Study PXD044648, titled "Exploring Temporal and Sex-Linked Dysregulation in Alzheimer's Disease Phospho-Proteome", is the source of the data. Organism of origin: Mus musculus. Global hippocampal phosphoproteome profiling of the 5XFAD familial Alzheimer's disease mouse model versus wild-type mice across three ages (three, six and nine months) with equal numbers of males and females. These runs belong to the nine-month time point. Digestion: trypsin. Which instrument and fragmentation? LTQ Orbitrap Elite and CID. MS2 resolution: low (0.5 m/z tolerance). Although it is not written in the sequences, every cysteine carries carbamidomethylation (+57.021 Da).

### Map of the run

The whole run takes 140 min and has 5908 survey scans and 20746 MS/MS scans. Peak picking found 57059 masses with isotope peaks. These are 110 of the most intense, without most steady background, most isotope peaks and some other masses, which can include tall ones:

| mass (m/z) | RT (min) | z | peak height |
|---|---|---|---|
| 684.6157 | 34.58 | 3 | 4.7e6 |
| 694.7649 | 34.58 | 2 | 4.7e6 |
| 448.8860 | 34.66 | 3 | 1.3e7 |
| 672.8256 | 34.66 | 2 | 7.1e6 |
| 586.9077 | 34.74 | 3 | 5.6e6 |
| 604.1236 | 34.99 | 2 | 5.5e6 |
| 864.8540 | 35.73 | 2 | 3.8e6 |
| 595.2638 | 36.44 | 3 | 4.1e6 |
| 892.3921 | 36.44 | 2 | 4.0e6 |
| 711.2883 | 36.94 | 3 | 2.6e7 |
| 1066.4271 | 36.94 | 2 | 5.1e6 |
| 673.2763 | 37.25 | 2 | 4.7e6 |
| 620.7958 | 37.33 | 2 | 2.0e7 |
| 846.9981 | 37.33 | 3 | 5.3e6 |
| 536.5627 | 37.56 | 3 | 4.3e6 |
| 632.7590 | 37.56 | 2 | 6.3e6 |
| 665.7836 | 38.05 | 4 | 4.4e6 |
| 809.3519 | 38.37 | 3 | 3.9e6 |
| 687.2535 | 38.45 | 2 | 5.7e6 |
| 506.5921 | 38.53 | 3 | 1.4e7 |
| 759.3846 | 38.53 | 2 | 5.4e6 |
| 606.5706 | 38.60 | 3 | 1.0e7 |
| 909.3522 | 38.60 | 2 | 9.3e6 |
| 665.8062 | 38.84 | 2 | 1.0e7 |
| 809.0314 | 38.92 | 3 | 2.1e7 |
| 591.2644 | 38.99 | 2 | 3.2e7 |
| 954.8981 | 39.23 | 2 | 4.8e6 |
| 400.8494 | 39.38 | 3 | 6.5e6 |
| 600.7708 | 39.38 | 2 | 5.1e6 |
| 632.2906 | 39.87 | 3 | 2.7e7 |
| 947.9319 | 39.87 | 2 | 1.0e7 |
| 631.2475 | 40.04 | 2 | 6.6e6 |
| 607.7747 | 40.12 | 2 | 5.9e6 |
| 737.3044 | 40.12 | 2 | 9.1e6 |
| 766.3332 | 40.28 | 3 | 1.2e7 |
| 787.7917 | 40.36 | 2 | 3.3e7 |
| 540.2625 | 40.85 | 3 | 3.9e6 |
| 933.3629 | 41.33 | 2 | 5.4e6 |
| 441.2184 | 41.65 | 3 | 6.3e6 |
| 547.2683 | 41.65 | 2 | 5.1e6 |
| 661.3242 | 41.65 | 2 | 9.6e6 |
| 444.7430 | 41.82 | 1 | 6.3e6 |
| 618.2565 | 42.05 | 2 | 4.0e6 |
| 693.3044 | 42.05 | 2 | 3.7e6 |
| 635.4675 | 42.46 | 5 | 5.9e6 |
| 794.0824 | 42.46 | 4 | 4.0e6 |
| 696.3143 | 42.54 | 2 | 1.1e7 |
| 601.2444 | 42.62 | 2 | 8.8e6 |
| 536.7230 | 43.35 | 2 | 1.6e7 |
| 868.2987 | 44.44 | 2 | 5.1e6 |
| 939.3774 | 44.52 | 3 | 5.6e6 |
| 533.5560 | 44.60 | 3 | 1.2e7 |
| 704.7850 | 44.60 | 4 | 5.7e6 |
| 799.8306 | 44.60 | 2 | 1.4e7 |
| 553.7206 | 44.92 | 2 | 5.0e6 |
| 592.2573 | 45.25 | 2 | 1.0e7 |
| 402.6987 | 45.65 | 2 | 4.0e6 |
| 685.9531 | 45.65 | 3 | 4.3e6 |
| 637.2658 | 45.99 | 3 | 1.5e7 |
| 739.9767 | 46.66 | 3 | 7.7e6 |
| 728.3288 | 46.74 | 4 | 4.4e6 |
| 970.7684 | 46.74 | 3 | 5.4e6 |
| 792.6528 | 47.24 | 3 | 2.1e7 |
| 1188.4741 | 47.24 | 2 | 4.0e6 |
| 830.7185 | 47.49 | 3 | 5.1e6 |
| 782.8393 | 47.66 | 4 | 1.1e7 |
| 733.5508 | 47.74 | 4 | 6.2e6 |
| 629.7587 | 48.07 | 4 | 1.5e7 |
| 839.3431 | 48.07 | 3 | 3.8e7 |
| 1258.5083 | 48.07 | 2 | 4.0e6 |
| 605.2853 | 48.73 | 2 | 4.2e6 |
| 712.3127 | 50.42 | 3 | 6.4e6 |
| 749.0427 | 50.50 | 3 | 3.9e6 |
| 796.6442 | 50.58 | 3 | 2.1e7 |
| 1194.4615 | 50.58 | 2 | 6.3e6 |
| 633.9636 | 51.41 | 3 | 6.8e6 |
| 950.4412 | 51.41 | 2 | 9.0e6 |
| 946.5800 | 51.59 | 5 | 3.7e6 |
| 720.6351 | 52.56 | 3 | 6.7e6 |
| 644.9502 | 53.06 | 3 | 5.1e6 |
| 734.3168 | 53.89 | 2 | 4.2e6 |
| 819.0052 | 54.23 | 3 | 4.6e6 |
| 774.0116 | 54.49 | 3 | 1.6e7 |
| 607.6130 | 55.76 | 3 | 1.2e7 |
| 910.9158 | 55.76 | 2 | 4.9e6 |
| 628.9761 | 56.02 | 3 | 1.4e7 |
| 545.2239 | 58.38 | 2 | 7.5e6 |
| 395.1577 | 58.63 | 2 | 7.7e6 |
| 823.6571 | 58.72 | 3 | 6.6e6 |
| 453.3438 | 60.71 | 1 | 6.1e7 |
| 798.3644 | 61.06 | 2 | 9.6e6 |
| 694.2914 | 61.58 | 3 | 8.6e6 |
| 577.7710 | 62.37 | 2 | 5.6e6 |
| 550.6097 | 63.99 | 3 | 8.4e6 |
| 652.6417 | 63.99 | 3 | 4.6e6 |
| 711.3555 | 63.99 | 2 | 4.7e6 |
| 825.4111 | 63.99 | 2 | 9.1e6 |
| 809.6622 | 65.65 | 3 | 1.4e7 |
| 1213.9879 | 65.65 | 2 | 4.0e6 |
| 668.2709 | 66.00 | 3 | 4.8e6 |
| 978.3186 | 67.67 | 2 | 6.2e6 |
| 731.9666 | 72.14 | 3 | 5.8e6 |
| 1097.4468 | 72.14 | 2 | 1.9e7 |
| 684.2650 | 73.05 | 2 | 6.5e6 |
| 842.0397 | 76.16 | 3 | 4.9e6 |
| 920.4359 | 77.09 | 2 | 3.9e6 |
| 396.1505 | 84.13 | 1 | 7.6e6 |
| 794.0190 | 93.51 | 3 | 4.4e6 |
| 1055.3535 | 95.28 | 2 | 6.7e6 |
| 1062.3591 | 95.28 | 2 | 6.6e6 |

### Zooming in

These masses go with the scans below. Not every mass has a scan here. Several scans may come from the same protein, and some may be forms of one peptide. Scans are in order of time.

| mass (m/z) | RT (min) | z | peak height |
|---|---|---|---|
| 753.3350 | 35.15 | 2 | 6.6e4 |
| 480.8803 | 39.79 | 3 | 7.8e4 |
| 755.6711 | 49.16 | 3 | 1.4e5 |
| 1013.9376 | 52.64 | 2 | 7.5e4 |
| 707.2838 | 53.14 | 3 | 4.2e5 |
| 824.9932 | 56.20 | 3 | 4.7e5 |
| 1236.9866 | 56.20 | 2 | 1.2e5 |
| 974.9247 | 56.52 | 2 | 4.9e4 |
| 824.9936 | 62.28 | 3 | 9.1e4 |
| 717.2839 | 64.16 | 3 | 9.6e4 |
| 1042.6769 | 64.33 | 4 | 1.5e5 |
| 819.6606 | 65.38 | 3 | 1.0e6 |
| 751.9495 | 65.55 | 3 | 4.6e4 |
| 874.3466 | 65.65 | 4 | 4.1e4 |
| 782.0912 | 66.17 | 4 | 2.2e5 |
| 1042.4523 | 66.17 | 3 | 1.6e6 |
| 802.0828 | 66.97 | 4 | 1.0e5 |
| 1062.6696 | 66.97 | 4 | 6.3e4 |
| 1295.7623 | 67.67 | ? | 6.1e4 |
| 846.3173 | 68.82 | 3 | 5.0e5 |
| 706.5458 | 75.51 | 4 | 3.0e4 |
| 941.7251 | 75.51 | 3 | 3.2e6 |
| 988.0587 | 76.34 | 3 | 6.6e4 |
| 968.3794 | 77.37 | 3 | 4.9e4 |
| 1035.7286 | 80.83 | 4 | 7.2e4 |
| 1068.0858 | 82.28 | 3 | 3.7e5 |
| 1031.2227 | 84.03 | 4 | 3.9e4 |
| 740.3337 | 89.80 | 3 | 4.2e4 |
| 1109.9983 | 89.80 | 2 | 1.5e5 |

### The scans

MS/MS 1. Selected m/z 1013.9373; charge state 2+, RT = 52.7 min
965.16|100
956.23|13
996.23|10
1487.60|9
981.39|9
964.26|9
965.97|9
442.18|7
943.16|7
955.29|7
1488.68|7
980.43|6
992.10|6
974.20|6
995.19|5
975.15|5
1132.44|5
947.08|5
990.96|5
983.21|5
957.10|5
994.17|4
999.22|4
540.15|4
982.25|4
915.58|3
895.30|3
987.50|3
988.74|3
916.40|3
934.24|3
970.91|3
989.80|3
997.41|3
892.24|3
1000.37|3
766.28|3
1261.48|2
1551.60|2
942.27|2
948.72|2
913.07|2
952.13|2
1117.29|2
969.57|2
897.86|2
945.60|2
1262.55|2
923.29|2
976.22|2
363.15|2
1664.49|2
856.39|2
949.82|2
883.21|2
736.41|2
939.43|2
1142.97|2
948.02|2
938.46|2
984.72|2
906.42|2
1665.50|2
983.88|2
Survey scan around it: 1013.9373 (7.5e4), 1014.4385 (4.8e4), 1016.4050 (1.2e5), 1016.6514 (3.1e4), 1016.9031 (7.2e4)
Annotation:
y3	363.15
y10	1132.44
y11	1261.48
y13	1487.60
y15++	913.07
b4	540.15
b6	766.28
b7	895.30
b8	952.13
b13	1551.60
b4-H3PO4	442.18
b8-H2O	934.24
a9	981.39
prec-H3PO4++	965.16
y11 isotope	1262.55
y13 isotope	1488.68
Putative IDs: {"TTRT(+79.97)PEEGGYSYEISEK": "65%", "T(+79.97)TRTPEEGGYSYEISEK": "20%", "TT(+79.97)RTPEEGGYSYEISEK": "10%"}
Positional isomers that this scan does not fully resolve.
Protein: Microtubule-associated protein 1B (Map1b, P14873)

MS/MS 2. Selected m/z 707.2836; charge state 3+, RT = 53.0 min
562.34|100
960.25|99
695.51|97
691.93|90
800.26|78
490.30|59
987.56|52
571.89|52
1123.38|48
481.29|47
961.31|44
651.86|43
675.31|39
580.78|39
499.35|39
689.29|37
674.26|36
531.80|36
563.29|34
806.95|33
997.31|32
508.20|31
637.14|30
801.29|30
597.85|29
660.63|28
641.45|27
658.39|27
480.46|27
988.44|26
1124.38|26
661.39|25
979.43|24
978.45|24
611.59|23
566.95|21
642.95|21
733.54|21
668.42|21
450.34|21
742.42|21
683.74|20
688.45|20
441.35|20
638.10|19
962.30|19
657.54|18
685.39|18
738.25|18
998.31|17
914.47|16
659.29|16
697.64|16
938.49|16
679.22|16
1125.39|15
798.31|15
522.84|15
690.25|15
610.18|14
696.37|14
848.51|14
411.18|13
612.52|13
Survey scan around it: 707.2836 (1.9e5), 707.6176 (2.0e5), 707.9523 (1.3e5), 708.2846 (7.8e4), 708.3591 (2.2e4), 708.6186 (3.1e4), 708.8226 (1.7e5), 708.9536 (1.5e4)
Annotation:
y4	508.20
y5	637.14
y6	800.26
y7	960.25
y8	1123.38
y8++	562.34
y9++	597.85
y10++	641.45
y11++	691.93
b6	738.25
b9	997.31
b9++	499.35
b10++	580.78
b11++	660.63
b12++	742.42
b13++	806.95
b16++	987.56
b9-H3PO4++	450.34
b10-H3PO4++	531.80
b11-H3PO4++	611.59
b16-H3PO4++	938.49
b16-H2O++	978.45
prec-H3PO4+++	674.26
y6 isotope	801.29
y7 isotope	961.31
b9 isotope	998.31
y8 isotope	1124.38
Putative IDs: {"TTRS(+79.97)PDTSAYCYETMEK": "80%", "TT(+79.97)RSPDTSAYCYETMEK": "10%", "T(+79.97)TRSPDTSAYCYETMEK": "5%"}
Positional isomers that this scan does not fully resolve.
Protein: Microtubule-associated protein 1B (Map1b, P14873)

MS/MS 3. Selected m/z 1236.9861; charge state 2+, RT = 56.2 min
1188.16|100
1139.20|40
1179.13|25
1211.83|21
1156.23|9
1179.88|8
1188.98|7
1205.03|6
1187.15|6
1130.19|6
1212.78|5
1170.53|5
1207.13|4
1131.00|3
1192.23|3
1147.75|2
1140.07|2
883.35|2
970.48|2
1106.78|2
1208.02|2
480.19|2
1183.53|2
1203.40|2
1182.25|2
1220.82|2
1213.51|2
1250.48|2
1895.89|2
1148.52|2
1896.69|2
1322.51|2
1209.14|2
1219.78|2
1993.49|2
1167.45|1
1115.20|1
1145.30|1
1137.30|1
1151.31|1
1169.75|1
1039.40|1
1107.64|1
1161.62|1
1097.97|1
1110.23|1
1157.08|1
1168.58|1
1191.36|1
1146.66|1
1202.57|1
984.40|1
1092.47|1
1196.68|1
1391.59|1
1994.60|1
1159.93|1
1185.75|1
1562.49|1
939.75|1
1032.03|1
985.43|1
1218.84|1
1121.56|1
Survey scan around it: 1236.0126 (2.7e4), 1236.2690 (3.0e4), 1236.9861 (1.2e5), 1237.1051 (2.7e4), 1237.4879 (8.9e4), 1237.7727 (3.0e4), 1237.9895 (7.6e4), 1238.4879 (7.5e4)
Annotation:
y7	883.35
b8	970.48
b9-H3PO4	1039.40
b10-H3PO4	1167.45
b12-H3PO4	1391.59
prec-H3PO4++	1188.16
b10-H3PO4 isotope	1168.58
Putative IDs: {"IAELEEERS(+79.97)QGS(+79.97)TSNSDWM(+15.99)K": "90%"}
Protein: Microtubule-associated protein 1B (Map1b, P14873)

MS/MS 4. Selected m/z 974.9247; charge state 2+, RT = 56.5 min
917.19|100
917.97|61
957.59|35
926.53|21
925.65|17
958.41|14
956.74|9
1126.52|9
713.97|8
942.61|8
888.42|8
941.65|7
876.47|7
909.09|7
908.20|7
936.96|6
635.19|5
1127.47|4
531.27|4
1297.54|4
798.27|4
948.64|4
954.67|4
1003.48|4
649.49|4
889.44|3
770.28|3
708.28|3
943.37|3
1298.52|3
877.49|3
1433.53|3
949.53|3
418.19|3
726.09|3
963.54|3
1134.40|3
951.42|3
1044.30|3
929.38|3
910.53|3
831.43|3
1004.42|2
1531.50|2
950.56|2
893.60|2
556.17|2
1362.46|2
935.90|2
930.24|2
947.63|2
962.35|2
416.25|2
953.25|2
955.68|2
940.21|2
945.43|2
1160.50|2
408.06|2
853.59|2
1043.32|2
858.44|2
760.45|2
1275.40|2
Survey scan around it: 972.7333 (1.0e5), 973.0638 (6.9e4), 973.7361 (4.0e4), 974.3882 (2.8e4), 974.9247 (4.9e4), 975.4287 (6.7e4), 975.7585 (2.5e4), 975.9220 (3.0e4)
Annotation:
y4	418.19
y5	531.27
y13	1362.46
y16++	831.43
b9	876.47
b10	963.54
b15	1531.50
y9-H3PO4	888.42
b9-H2O	858.44
b10-H2O	945.43
prec-H3PO4++	925.65
b9 isotope	877.49
y9-H3PO4 isotope	889.44
Putative IDs: {"SAELDASDSSS(+79.97)SSNLSLAK": "30%", "SAELDASDSSSS(+79.97)SNLSLAK": "20%", "SAELDASDSS(+79.97)SSSNLSLAK": "15%", "SAELDASDSSSSS(+79.97)NLSLAK": "15%", "something unlisted": "20%"}
Positional isomers that this scan does not fully resolve.
Protein: MAP/microtubule affinity-regulating kinase 3 (Mark3, Q03141), if the peptide is right

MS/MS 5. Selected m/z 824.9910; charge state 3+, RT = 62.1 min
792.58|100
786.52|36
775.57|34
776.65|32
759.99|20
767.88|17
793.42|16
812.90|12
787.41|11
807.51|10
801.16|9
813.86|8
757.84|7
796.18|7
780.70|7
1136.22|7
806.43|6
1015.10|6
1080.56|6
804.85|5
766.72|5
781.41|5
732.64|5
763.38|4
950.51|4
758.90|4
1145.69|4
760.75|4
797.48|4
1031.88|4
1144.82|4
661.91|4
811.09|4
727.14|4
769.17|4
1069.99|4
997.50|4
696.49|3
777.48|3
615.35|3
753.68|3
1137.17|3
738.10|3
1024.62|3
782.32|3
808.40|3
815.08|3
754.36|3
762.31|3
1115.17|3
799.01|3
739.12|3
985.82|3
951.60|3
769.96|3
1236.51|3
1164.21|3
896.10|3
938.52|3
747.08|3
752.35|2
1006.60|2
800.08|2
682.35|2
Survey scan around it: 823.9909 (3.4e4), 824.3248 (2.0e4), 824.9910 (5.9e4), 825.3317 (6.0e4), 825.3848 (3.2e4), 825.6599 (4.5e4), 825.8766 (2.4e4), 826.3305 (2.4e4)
Annotation:
y5	682.35
b12-H3PO4++	696.49
b19-H3PO4++	1115.17
prec-H3PO4+++	792.58
Putative IDs: {"IAELEEERS(+79.97)QGS(+79.97)TSNSDWM(+15.99)K": "45%", "IAELEEERS(+79.97)QGSTS(+79.97)NSDWM(+15.99)K": "15%", "IAELEEERS(+79.97)QGST(+79.97)SNSDWM(+15.99)K": "10%", "IAELEEERS(+79.97)QGSTSNS(+79.97)DWM(+15.99)K": "10%", "something unlisted": "20%"}
Positional isomers that this scan does not fully resolve.
Protein: Microtubule-associated protein 1B (Map1b, P14873), if the peptide is right

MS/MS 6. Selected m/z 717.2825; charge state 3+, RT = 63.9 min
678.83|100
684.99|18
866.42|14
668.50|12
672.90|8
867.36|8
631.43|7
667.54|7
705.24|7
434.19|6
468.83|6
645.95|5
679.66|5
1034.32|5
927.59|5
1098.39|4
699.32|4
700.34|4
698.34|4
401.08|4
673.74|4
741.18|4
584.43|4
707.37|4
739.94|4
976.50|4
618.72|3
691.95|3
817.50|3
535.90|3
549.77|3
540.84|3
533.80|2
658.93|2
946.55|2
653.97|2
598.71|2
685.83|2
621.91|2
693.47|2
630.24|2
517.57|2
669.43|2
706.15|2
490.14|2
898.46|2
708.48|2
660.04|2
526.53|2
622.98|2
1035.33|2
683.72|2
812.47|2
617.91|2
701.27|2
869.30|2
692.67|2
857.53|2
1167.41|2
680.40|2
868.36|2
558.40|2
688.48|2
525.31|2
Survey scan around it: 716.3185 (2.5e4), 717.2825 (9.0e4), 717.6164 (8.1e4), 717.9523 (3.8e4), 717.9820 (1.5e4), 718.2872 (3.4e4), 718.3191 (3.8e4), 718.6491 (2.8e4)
Annotation:
y5	672.90
y8	1034.32
y14++	866.42
y15++	946.55
y8-H3PO4++	468.83
y14-H3PO4++	817.50
y16-H2O+++	668.50
b3-H2O	401.08
prec-H3PO4+++	684.99
y5 isotope	673.74
y8 isotope	1035.33
Putative IDs: {"EECPRPM(+15.99)SIS(+79.97)PPDFS(+79.97)PK": "95%"}
Protein: Microtubule-associated protein 1B (Map1b, P14873)

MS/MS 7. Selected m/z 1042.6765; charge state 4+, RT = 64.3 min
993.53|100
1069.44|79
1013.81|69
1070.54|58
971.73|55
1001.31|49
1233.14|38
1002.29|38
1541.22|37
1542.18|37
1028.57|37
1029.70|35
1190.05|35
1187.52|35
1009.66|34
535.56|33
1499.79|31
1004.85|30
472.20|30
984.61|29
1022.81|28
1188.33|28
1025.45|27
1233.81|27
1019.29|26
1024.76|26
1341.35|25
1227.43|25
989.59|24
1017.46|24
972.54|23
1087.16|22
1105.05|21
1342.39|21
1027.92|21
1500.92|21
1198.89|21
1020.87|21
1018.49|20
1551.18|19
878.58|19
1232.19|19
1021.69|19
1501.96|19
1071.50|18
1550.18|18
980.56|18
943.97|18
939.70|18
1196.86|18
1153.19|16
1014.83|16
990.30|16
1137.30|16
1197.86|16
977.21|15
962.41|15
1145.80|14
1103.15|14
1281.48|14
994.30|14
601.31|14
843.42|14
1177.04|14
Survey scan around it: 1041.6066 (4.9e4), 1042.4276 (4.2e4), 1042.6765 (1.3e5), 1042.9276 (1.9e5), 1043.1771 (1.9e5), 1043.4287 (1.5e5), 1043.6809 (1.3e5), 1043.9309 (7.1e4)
Annotation:
y4	472.20
y5	601.31
y7	843.42
y9	1069.44
y9++	535.56
y17++	980.56
b17++	939.70
b20++	1105.05
b27++	1499.79
b28++	1550.18
y21-H3PO4++	1187.52
b28-H2O++	1541.22
y9 isotope	1070.54
Putative IDs: {"ETEVSKGSAES(+79.97)PDEGIT(+79.97)TTEGEGECEQTPEELEPVEK": "10%", "ETEVSKGSAES(+79.97)PDEGITT(+79.97)TEGEGECEQTPEELEPVEK": "10%", "ETEVSKGSAES(+79.97)PDEGITTTEGEGECEQT(+79.97)PEELEPVEK": "10%", "ETEVS(+79.97)KGSAES(+79.97)PDEGITTTEGEGECEQTPEELEPVEK": "10%", "something unlisted": "60%"}
Positional isomers that this scan does not fully resolve.
Protein: Microtubule-associated protein 1B (Map1b, P14873), if the peptide is right

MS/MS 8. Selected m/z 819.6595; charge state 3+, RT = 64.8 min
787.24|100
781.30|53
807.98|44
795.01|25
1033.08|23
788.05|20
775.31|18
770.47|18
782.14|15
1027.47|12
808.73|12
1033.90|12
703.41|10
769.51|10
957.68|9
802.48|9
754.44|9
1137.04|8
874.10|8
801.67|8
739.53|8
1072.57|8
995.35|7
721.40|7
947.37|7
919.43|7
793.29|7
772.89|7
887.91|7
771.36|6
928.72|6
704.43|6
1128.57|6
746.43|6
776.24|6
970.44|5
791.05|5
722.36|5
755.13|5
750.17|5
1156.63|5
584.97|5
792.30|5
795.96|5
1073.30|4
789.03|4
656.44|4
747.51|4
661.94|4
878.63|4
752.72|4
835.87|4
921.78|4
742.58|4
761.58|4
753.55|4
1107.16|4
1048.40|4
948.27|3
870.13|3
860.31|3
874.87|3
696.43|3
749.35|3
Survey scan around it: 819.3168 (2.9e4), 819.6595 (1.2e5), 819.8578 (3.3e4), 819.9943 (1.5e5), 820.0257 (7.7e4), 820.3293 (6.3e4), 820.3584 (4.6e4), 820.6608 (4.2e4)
Annotation:
y6	860.31
y7	947.37
y8	1048.40
y18++	1137.04
b8	970.44
b12-H3PO4++	656.44
b19-H3PO4++	1107.16
prec-H3PO4+++	787.24
Putative IDs: {"IAELEEERS(+79.97)QGSTSNS(+79.97)DWMK": "40%", "IAELEEERSQGS(+79.97)TSNS(+79.97)DWMK": "40%", "something unlisted": "20%"}
Positional isomers that this scan does not fully resolve.
Protein: Microtubule-associated protein 1B (Map1b, P14873), if the peptide is right

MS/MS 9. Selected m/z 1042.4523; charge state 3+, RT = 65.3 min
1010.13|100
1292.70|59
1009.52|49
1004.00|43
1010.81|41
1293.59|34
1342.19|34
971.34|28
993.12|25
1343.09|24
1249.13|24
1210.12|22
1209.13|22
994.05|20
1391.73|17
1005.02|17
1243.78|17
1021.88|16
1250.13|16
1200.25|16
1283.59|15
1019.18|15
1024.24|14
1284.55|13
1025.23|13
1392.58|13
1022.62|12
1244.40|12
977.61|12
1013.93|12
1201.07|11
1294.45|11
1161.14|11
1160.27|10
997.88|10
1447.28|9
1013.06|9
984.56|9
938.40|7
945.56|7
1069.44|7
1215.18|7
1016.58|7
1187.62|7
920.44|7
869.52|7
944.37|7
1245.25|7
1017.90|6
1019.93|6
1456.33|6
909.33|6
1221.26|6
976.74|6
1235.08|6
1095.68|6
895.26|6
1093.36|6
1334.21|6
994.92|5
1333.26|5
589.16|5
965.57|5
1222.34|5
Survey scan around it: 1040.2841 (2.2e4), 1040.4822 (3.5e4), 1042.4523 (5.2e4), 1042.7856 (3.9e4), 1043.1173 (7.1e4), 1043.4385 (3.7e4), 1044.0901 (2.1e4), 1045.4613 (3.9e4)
Annotation:
y5	589.16
y18++	1009.52
y22++	1209.13
y23++	1292.70
y24++	1342.19
y25++	1391.73
y26++	1456.33
y26+++	971.34
y19-H3PO4++	1004.00
y22-H2O++	1200.25
y23-H3PO4++	1243.78
y23-H2O++	1283.59
y26-H2O++	1447.28
y22-H3PO4++ or y21++	1160.27
prec-H3PO4+++	1010.13
Putative IDs: {"TLEVVS(+79.97)PSQSVTGSAGHTPYYQS(+79.97)PTDEK": "35%", "TLEVVSPS(+79.97)QSVTGSAGHTPYYQS(+79.97)PTDEK": "20%", "TLEVVSPSQS(+79.97)VTGSAGHTPYYQS(+79.97)PTDEK": "5%", "TLEVVS(+79.97)PSQSVTGSAGHT(+79.97)PYYQSPTDEK": "5%", "something unlisted": "35%"}
Positional isomers that this scan does not fully resolve.
Protein: Microtubule-associated protein 1B (Map1b, P14873), if the peptide is right

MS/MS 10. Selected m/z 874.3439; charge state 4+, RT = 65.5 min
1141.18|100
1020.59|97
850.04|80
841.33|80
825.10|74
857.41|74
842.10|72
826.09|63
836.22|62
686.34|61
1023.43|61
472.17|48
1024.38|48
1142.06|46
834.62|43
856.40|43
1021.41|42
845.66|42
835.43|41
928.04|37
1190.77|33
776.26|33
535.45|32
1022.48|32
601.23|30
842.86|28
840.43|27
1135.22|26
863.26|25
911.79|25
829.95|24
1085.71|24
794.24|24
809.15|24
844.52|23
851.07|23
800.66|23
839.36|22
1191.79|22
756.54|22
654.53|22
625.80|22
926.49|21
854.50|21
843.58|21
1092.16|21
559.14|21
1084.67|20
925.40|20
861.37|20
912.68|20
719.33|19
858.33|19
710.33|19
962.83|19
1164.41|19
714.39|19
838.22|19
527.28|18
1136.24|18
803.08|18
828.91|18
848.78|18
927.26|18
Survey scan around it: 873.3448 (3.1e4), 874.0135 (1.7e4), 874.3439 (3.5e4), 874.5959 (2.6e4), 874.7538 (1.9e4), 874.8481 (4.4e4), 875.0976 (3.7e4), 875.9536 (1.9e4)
Annotation:
y4	472.17
y5	601.23
y6	714.39
y9++	535.45
y10++	625.80
y17++	1020.59
b10	1023.43
b10-H3PO4	925.40
b22-H3PO4++	1164.41
prec-H3PO4++++	850.04
b10 isotope	1024.38
Putative IDs: {"GSAES(+79.97)PDEGITTTEGEGECEQT(+79.97)PEELEPVEK": "60%", "GS(+79.97)AESPDEGITTTEGEGECEQT(+79.97)PEELEPVEK": "10%", "something unlisted": "30%"}
Positional isomers that this scan does not fully resolve.
Protein: Microtubule-associated protein 1B (Map1b, P14873), if the peptide is right

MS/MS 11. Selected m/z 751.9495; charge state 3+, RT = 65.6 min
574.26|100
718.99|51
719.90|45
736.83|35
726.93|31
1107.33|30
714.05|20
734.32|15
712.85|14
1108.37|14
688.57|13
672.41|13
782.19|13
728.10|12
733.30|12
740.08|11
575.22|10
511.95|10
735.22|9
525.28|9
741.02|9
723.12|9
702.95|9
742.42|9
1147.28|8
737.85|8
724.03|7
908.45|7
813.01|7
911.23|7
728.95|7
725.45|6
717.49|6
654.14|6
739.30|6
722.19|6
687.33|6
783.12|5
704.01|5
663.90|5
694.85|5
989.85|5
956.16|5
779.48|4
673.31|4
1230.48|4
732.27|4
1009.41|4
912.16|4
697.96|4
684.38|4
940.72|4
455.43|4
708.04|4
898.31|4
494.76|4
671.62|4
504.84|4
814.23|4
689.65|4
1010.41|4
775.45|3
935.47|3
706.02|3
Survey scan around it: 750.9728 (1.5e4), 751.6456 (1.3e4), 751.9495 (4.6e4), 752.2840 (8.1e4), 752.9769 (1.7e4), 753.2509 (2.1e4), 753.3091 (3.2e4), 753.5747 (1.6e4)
Annotation:
y9	1147.28
y9++	574.26
y11++	672.41
y12++	736.83
y15++	908.45
b7	782.19
b8	911.23
b10	1107.33
b17++	989.85
y9-H3PO4++	525.28
b10-H3PO4	1009.41
b13-H3PO4++	694.85
prec-H3PO4+++	718.99
b7 isotope	783.12
b8 isotope	912.16
b10 isotope	1108.37
Putative IDs: {"ASLS(+79.97)PMDEPVPDS(+79.97)ES(+79.97)PVEK": "65%", "AS(+79.97)LSPMDEPVPDS(+79.97)ES(+79.97)PVEK": "20%", "something unlisted": "15%"}
Positional isomers that this scan does not fully resolve.
Protein: Microtubule-associated protein 1B (Map1b, P14873)

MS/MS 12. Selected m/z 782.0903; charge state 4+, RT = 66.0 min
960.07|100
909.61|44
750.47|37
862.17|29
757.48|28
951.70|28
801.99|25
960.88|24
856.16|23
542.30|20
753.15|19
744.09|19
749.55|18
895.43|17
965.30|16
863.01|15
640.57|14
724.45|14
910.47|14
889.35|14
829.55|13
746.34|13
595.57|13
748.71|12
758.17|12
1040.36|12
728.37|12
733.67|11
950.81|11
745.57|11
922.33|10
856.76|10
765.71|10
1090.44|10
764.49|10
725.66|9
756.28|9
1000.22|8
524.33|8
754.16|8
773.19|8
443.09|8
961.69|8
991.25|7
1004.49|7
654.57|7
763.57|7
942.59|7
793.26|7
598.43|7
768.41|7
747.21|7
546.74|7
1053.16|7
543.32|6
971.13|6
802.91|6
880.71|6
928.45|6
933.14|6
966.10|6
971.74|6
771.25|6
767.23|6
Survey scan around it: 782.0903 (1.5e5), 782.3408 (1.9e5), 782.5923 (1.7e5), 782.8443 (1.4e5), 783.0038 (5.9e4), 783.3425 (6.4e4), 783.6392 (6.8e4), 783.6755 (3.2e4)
Annotation:
y6	756.28
y13++	801.99
y17++	960.07
y19++	1053.16
y23+++	862.17
b5	542.30
b20++	1040.36
b10-H2O	1090.44
b20-H3PO4++	991.25
b5-H2O or y8++	524.33
y16++ or b19-H3PO4++	909.61
b5 isotope	543.32
Putative IDs: {"TLEVVS(+79.97)PSQSVTGSAGHTPYYQS(+79.97)PTDEK": "60%", "TLEVVSPS(+79.97)QSVTGSAGHTPYYQS(+79.97)PTDEK": "10%", "TLEVVS(+79.97)PSQSVTGSAGHTPYYQSPT(+79.97)DEK": "5%", "something unlisted": "25%"}
Positional isomers that this scan does not fully resolve.
Protein: Microtubule-associated protein 1B (Map1b, P14873), if the peptide is right

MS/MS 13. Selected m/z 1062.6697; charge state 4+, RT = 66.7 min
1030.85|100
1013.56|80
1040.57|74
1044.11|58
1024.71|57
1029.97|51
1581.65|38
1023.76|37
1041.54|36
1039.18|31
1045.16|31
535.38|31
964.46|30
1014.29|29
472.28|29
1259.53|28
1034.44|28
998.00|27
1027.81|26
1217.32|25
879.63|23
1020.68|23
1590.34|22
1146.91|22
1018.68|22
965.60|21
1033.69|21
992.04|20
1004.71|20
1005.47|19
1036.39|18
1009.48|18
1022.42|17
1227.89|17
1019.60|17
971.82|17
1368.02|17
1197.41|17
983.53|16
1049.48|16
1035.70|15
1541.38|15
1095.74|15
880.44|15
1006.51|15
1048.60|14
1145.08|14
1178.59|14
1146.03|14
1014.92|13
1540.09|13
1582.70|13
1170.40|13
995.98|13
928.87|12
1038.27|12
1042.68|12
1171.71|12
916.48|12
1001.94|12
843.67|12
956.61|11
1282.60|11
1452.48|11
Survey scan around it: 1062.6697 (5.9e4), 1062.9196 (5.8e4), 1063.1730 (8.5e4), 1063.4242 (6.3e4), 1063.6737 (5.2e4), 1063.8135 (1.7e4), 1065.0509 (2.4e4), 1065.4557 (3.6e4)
Annotation:
y4	472.28
y9++	535.38
y10	1170.40
y19++	1095.74
y26++	1452.48
b9	1049.48
b10	1178.59
b16++	928.87
b18++	1029.97
b20++	1145.08
b28++	1590.34
b28-H3PO4++	1541.38
b14++ or y7	843.67
prec-H3PO4++++	1038.27
Putative IDs: {"ETEVS(+79.97)KGS(+79.97)AES(+79.97)PDEGITTTEGEGECEQTPEELEPVEK": "30%", "ET(+79.97)EVS(+79.97)KGSAES(+79.97)PDEGITTTEGEGECEQTPEELEPVEK": "20%", "ET(+79.97)EVSKGS(+79.97)AES(+79.97)PDEGITTTEGEGECEQTPEELEPVEK": "15%", "something unlisted": "35%"}
Positional isomers that this scan does not fully resolve.
Protein: Microtubule-associated protein 1B (Map1b, P14873), if the peptide is right

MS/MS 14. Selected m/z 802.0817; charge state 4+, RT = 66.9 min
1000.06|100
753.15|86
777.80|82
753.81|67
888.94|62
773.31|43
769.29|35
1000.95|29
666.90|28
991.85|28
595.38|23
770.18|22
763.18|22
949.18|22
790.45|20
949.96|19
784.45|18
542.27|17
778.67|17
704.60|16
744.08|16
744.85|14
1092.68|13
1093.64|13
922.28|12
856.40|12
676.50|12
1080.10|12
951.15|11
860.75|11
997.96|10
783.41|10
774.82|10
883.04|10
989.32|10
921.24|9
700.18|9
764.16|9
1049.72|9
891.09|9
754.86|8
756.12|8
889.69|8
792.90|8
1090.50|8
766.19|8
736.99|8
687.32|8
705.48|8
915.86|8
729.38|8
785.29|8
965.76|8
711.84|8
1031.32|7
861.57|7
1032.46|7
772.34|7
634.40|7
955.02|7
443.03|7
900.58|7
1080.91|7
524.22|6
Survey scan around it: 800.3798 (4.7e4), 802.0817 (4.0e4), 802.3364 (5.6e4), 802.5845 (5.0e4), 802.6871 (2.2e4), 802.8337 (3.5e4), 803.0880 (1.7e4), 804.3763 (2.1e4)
Annotation:
y6	756.12
y15++	921.24
y17++	1000.06
y18++	1049.72
y18+++	700.18
y23+++	888.94
y25+++	955.02
b5	542.27
b20++	1080.10
y16-H3PO4++	900.58
b10-H2O	1090.50
b20-H3PO4++	1031.32
prec-H3PO4++++	777.80
Putative IDs: {"TLEVVS(+79.97)PSQSVTGSAGHT(+79.97)PYYQS(+79.97)PTDEK": "65%", "TLEVVS(+79.97)PSQSVTGSAGHTPYY(+79.97)QS(+79.97)PTDEK": "10%", "TLEVVS(+79.97)PSQSVTGSAGHT(+79.97)PYYQSPT(+79.97)DEK": "10%", "something unlisted": "15%"}
Positional isomers that this scan does not fully resolve.
Protein: Microtubule-associated protein 1B (Map1b, P14873)

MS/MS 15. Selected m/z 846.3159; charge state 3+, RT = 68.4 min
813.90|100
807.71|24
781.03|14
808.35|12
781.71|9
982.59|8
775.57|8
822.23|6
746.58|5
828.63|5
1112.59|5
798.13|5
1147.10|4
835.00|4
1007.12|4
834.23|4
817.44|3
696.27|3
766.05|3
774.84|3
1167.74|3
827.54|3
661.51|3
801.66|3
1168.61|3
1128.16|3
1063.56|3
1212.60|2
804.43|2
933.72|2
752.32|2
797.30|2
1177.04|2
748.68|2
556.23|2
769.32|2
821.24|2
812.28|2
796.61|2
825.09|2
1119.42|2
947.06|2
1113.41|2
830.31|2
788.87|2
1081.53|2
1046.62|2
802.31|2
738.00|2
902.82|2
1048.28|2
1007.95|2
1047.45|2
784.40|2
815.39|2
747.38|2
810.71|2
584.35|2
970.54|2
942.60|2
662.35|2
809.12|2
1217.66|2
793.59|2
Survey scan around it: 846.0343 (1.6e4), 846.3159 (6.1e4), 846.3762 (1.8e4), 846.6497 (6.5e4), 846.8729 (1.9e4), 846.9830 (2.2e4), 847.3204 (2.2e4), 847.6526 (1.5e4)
Annotation:
y17++	1112.59
y18++	1177.04
y19++	1212.60
b5	556.23
y15-H2O++	982.59
y17-H3PO4++	1063.56
y18-H3PO4++	1128.16
b12-H3PO4++	696.27
b19-H3PO4++	1147.10
prec-H3PO4+++	813.90
Putative IDs: {"IAELEEERS(+79.97)QGS(+79.97)TS(+79.97)NSDWMK": "55%", "IAELEEERS(+79.97)QGS(+79.97)TSNS(+79.97)DWMK": "20%", "IAELEEERS(+79.97)QGS(+79.97)T(+79.97)SNSDWMK": "10%", "something unlisted": "15%"}
Positional isomers that this scan does not fully resolve.
Protein: Microtubule-associated protein 1B (Map1b, P14873)

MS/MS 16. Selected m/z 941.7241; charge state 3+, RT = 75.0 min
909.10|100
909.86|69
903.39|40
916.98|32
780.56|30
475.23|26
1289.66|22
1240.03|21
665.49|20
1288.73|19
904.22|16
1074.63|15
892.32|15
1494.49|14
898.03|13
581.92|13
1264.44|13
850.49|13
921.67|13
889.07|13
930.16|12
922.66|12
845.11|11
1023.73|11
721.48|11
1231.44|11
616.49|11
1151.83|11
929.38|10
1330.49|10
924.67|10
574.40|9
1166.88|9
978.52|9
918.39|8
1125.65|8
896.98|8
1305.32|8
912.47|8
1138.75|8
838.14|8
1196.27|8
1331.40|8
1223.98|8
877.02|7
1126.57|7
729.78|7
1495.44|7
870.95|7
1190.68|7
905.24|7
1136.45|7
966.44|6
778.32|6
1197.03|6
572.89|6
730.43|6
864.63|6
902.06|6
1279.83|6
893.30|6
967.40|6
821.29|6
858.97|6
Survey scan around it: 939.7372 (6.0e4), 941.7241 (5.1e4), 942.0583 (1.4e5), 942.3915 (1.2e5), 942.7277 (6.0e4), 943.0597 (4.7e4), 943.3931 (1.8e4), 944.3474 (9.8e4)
Annotation:
y4	475.23
y5	574.40
y6	721.48
y7	850.49
y8	978.52
y10++	581.92
y11++	665.49
y12++	729.78
y13++	780.56
y14++	845.11
y16++	966.44
y17++	1023.73
y19++	1138.75
y20++	1196.27
y22++	1305.32
b7	778.32
b8	892.32
b11	1264.44
b13	1494.49
b19++	1125.65
b22++	1288.73
y11-H3PO4++	616.49
y21-H3PO4++	1190.68
b15-H2O++	870.95
prec-H3PO4+++	909.10
b8 isotope	893.30
b13 isotope	1495.44
Putative IDs: {"DVMSDETNNEETES(+79.97)PSQEFVNITK": "95%"}
Protein: Microtubule-associated protein 1B (Map1b, P14873)

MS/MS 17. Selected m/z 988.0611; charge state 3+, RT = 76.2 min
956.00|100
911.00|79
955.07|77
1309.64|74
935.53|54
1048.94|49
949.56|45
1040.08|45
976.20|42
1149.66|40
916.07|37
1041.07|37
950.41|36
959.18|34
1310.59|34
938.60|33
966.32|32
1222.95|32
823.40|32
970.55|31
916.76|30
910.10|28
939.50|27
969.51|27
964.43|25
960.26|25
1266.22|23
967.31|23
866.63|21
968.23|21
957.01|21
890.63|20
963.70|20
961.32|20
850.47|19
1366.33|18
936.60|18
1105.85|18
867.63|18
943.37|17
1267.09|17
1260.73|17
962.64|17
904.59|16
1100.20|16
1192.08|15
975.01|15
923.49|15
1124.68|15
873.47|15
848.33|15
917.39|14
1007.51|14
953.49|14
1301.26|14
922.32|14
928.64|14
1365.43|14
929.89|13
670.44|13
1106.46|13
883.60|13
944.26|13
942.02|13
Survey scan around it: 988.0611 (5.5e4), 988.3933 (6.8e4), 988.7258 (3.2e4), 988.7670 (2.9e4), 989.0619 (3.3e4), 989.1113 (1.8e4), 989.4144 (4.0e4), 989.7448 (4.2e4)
Annotation:
y8	976.20
y11++	670.44
y15++	911.00
y17++	1048.94
y18++	1105.85
y20++	1222.95
y21++	1266.22
y22++	1309.64
y24+++	959.18
y16-H3PO4++	935.53
y19-H3PO4++	1100.20
y22-H3PO4++	1260.73
b8-H2O	848.33
y22+++ or y14-H2O++	873.47
Putative IDs: {"SEQSSM(+15.99)SIEFGQES(+79.97)PEHSFAM(+15.99)DFSR": "85%", "something unlisted": "15%"}
Protein: a variant or close relative of Microtubule-associated protein 1B (Map1b, P14873)

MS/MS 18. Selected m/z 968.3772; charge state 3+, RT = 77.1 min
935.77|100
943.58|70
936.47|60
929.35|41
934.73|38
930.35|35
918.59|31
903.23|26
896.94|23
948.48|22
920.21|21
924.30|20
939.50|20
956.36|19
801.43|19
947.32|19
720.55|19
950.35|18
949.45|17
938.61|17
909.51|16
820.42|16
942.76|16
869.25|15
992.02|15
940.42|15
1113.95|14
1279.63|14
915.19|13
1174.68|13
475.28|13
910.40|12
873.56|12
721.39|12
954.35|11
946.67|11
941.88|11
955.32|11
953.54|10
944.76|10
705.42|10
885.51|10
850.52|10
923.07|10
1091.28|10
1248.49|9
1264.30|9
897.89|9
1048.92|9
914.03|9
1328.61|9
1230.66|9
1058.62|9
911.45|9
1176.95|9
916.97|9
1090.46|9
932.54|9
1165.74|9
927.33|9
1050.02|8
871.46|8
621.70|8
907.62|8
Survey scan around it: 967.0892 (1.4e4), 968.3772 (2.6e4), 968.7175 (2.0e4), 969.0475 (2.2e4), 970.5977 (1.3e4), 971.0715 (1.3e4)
Relative to scan 16, the neutral mass is about 79.96 Da heavier. Shared peaks include scan 16's b11, y4 and y7. Moved by the same mass, divided by the ion's charge: scan 16's b22++ to 1328.61, y11++ to 705.42, y13++ to 820.42.
Annotation:
y4	475.28
y7	850.52
y11++	705.42
y13++	820.42
y18++	1113.95
b11	1264.30
b22++	1328.61
y21-H3PO4++	1230.66
y21++ or b22-H3PO4++	1279.63
prec-H3PO4+++	935.77
Putative IDs: {"DVMSDETNNEETES(+79.97)PS(+79.97)QEFVNITK": "65%", "DVMSDETNNEETES(+79.97)PSQEFVNIT(+79.97)K": "10%", "something unlisted": "25%"}
Positional isomers that this scan does not fully resolve.
Protein: Microtubule-associated protein 1B (Map1b, P14873), if the peptide is right

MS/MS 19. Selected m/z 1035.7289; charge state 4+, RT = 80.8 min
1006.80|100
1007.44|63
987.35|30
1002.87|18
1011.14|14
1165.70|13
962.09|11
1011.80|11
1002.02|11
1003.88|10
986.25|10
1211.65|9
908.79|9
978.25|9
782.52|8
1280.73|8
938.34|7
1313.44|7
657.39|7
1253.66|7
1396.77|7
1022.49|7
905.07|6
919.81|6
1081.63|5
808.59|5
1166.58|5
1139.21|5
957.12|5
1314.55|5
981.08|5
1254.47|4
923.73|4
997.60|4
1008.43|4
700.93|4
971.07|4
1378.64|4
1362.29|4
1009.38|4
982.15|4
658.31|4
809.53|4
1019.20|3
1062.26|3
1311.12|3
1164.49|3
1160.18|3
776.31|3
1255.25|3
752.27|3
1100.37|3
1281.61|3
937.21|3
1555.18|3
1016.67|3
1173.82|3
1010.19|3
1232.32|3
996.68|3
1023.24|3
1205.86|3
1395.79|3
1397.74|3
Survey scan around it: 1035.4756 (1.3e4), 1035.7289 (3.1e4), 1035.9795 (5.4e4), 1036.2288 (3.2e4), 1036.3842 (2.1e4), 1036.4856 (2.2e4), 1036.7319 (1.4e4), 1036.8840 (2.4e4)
Annotation:
y14++	782.52
y20++	1081.63
y25++	1378.64
y33+++	1165.70
y34+++	1211.65
b8-H2O	938.34
prec-H3PO4++++	1011.14
Putative IDs: {"QS(+79.97)PDHPTLGASVLHITENGPTEVDYSPSDIQDSSLSHK via the M+1 peak": "55%", "QSPDHPTLGAS(+79.97)VLHITENGPTEVDYSPSDIQDSSLSHK via the M+1 peak": "15%", "QSPDHPTLGAS(+79.97)VLHITEN(+0.98)GPTEVDYSPSDIQDSSLSHK": "5%", "something unlisted": "25%"}
Protein: Microtubule-associated protein 1B (Map1b, P14873), if the peptide is right

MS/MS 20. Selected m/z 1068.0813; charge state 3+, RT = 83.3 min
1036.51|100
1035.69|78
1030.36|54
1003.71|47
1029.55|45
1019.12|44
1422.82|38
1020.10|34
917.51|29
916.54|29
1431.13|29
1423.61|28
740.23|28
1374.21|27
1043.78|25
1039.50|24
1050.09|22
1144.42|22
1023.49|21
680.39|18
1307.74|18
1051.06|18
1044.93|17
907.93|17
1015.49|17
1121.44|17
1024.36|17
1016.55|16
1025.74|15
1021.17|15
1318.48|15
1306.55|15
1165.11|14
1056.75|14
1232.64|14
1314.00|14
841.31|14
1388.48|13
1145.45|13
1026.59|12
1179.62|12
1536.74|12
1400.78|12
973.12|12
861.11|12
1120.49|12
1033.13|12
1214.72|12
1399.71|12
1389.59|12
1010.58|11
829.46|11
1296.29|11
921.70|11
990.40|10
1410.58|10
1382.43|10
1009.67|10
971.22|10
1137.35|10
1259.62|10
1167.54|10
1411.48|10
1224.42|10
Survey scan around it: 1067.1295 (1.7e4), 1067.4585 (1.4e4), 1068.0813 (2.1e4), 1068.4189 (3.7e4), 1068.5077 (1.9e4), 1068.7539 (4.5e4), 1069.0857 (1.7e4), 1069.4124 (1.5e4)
Annotation:
y7	841.31
y9	1137.35
y10	1224.42
y16++	907.93
y18++	1030.36
y24++	1410.58
b9	1015.49
b10	1144.42
b11	1259.62
b12	1388.48
b16++	861.11
b25++	1399.71
y9-H3PO4	1039.50
y6 or b7	740.23
prec-H3PO4+++	1035.69
b10 isotope	1145.45
b12 isotope	1389.59
Putative IDs: {"(-17.03)-QGVDDIEKFEDEGAGFEESS(+79.97)ETGDYEEK": "65%", "(-17.03)-QGVDDIEKFEDEGAGFEESSETGDY(+79.97)EEK": "15%", "(-17.03)-QGVDDIEKFEDEGAGFEES(+79.97)SETGDYEEK": "15%", "(-17.03)-QGVDDIEKFEDEGAGFEESSET(+79.97)GDYEEK": "10%"}
Positional isomers that this scan does not fully resolve.
Protein: Microtubule-associated protein 1B (Map1b, P14873)

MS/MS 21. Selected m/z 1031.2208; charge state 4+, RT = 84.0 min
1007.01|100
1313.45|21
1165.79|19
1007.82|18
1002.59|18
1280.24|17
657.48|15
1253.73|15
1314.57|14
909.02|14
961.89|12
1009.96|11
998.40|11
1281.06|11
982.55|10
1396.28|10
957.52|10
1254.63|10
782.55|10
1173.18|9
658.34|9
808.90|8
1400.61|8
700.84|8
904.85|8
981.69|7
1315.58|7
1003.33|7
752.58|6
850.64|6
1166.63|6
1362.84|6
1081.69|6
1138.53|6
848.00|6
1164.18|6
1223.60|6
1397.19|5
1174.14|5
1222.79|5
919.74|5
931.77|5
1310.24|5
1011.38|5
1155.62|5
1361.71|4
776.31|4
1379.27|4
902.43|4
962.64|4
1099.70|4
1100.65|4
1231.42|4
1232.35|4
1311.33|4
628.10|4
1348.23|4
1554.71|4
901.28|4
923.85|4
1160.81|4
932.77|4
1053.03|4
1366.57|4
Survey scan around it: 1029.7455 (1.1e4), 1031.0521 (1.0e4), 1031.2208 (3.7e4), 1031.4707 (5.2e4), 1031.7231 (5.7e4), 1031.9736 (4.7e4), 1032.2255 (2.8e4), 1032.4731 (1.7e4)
Annotation:
y8	901.28
y12	1313.45
y12++	657.48
y13	1400.61
y13++	700.84
y19++	1053.03
y20++	1081.69
y21++	1138.53
y23++	1253.73
y24++	1310.24
y26+++	957.52
y33+++	1165.79
b5	628.10
b13	1366.57
b15++	808.90
b22++	1173.18
b23++	1222.79
b24++	1280.24
b25++	1361.71
b26-H2O++	1396.28
y14++ or b22+++	782.55
prec-H3PO4++++	1007.01
y12 isotope	1314.57
Putative IDs: {"(-17.03)-QS(+79.97)PDHPTLGASVLHITENGPTEVDYSPSDIQDSSLSHK": "80%", "(-17.03)-QSPDHPTLGAS(+79.97)VLHITENGPTEVDYSPSDIQDSSLSHK": "5%", "something unlisted": "15%"}
Positional isomers that this scan does not fully resolve.
Protein: Microtubule-associated protein 1B (Map1b, P14873)

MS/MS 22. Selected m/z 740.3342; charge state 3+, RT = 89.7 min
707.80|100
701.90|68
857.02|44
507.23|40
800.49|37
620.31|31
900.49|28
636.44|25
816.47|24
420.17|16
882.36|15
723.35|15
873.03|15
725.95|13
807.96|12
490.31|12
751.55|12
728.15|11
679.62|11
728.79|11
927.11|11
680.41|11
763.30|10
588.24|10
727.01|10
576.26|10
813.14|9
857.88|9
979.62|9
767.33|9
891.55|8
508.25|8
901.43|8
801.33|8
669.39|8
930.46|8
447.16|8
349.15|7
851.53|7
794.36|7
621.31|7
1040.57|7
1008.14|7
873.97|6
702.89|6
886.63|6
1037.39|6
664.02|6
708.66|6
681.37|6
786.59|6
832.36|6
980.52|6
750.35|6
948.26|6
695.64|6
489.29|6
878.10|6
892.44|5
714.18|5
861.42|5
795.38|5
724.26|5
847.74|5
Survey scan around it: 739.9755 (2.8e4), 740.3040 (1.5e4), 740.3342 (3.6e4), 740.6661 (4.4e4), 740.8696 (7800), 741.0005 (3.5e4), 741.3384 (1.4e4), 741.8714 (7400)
Annotation:
y3	349.15
y4	420.17
y5	507.23
y6	620.31
y7	767.33
y8	882.36
y11++	636.44
y15++	816.47
y16++	873.03
b5	588.24
b8	861.42
b12++	669.39
b14++	800.49
b15++	857.02
b16++	900.49
y5-H2O	489.29
y7-NH3	750.35
b5-H3PO4	490.31
b8-H3PO4	763.30
b9-H2O	930.46
b14-H3PO4++	751.55
b16-H3PO4++	851.53
b16-H2O++	891.55
b17-H2O++	927.11
a4	447.16
b15-H3PO4++ or y15-NH3++	807.96
prec-H3PO4+++	707.80
y5 isotope	508.25
y6 isotope	621.31
Putative IDs: {"S(+79.97)PPLLGSESPYEDFLSADSK": "98%"}
Protein: Microtubule-associated protein 1B (Map1b, P14873)

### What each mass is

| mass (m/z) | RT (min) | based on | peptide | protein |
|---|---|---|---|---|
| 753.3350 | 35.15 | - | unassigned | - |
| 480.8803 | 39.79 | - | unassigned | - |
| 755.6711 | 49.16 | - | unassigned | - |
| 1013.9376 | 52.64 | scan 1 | TTRT(+79.97)PEEGGYSYEISEK (site uncertain) | Map1b |
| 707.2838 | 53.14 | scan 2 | TTRS(+79.97)PDTSAYCYETMEK (site uncertain) | Map1b |
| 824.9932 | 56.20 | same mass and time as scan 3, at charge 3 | IAELEEERS(+79.97)QGS(+79.97)TSNSDWM(+15.99)K | Map1b |
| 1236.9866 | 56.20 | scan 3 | IAELEEERS(+79.97)QGS(+79.97)TSNSDWM(+15.99)K | Map1b |
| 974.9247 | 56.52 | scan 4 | SAELDASDSSS(+79.97)SSNLSLAK (only a guess) | Mark3, if the peptide is right |
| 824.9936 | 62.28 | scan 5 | IAELEEERS(+79.97)QGS(+79.97)TSNSDWM(+15.99)K (only a guess) | Map1b, if the peptide is right |
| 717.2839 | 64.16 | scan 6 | EECPRPM(+15.99)SIS(+79.97)PPDFS(+79.97)PK | Map1b |
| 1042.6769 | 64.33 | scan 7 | ETEVSKGSAES(+79.97)PDEGIT(+79.97)TTEGEGECEQTPEELEPVEK (only a guess) | Map1b, if the peptide is right |
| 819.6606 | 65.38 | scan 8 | IAELEEERS(+79.97)QGSTSNS(+79.97)DWMK (only a guess) | Map1b, if the peptide is right |
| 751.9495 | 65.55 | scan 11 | ASLS(+79.97)PMDEPVPDS(+79.97)ES(+79.97)PVEK (site uncertain) | Map1b |
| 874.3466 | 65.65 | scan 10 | GSAES(+79.97)PDEGITTTEGEGECEQT(+79.97)PEELEPVEK (uncertain) | Map1b, if the peptide is right |
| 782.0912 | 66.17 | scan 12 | TLEVVS(+79.97)PSQSVTGSAGHTPYYQS(+79.97)PTDEK (uncertain) | Map1b, if the peptide is right |
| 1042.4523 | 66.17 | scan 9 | TLEVVS(+79.97)PSQSVTGSAGHTPYYQS(+79.97)PTDEK (only a guess) | Map1b, if the peptide is right |
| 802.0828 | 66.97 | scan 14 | TLEVVS(+79.97)PSQSVTGSAGHT(+79.97)PYYQS(+79.97)PTDEK (site uncertain) | Map1b |
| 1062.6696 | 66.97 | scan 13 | ETEVS(+79.97)KGS(+79.97)AES(+79.97)PDEGITTTEGEGECEQTPEELEPVEK (only a guess) | Map1b, if the peptide is right |
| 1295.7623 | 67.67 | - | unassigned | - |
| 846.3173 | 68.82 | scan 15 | IAELEEERS(+79.97)QGS(+79.97)TS(+79.97)NSDWMK (site uncertain) | Map1b |
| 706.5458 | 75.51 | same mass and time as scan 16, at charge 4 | DVMSDETNNEETES(+79.97)PSQEFVNITK | Map1b |
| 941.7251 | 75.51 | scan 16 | DVMSDETNNEETES(+79.97)PSQEFVNITK | Map1b |
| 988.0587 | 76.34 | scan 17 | SEQSSM(+15.99)SIEFGQES(+79.97)PEHSFAM(+15.99)DFSR | a variant or close relative of Map1b |
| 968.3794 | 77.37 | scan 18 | DVMSDETNNEETES(+79.97)PS(+79.97)QEFVNITK (uncertain) | Map1b, if the peptide is right |
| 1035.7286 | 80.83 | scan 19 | QS(+79.97)PDHPTLGASVLHITENGPTEVDYSPSDIQDSSLSHK via the M+1 peak (uncertain) | Map1b, if the peptide is right |
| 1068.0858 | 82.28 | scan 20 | (-17.03)-QGVDDIEKFEDEGAGFEESS(+79.97)ETGDYEEK (site uncertain) | Map1b |
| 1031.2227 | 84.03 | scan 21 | (-17.03)-QS(+79.97)PDHPTLGASVLHITENGPTEVDYSPSDIQDSSLSHK (site uncertain) | Map1b |
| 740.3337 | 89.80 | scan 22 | S(+79.97)PPLLGSESPYEDFLSADSK | Map1b |
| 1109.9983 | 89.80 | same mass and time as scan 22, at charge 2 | S(+79.97)PPLLGSESPYEDFLSADSK | Map1b |

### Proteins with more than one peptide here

- Scans 1, 2, 3, 6, 11, 14, 15, 16, 17, 20, 21 and 22: 11 peptides of Microtubule-associated protein 1B (Map1b, P14873) or of its close relatives. Scans 5, 7, 8, 9, 10, 12, 13, 18 and 19 may belong here too.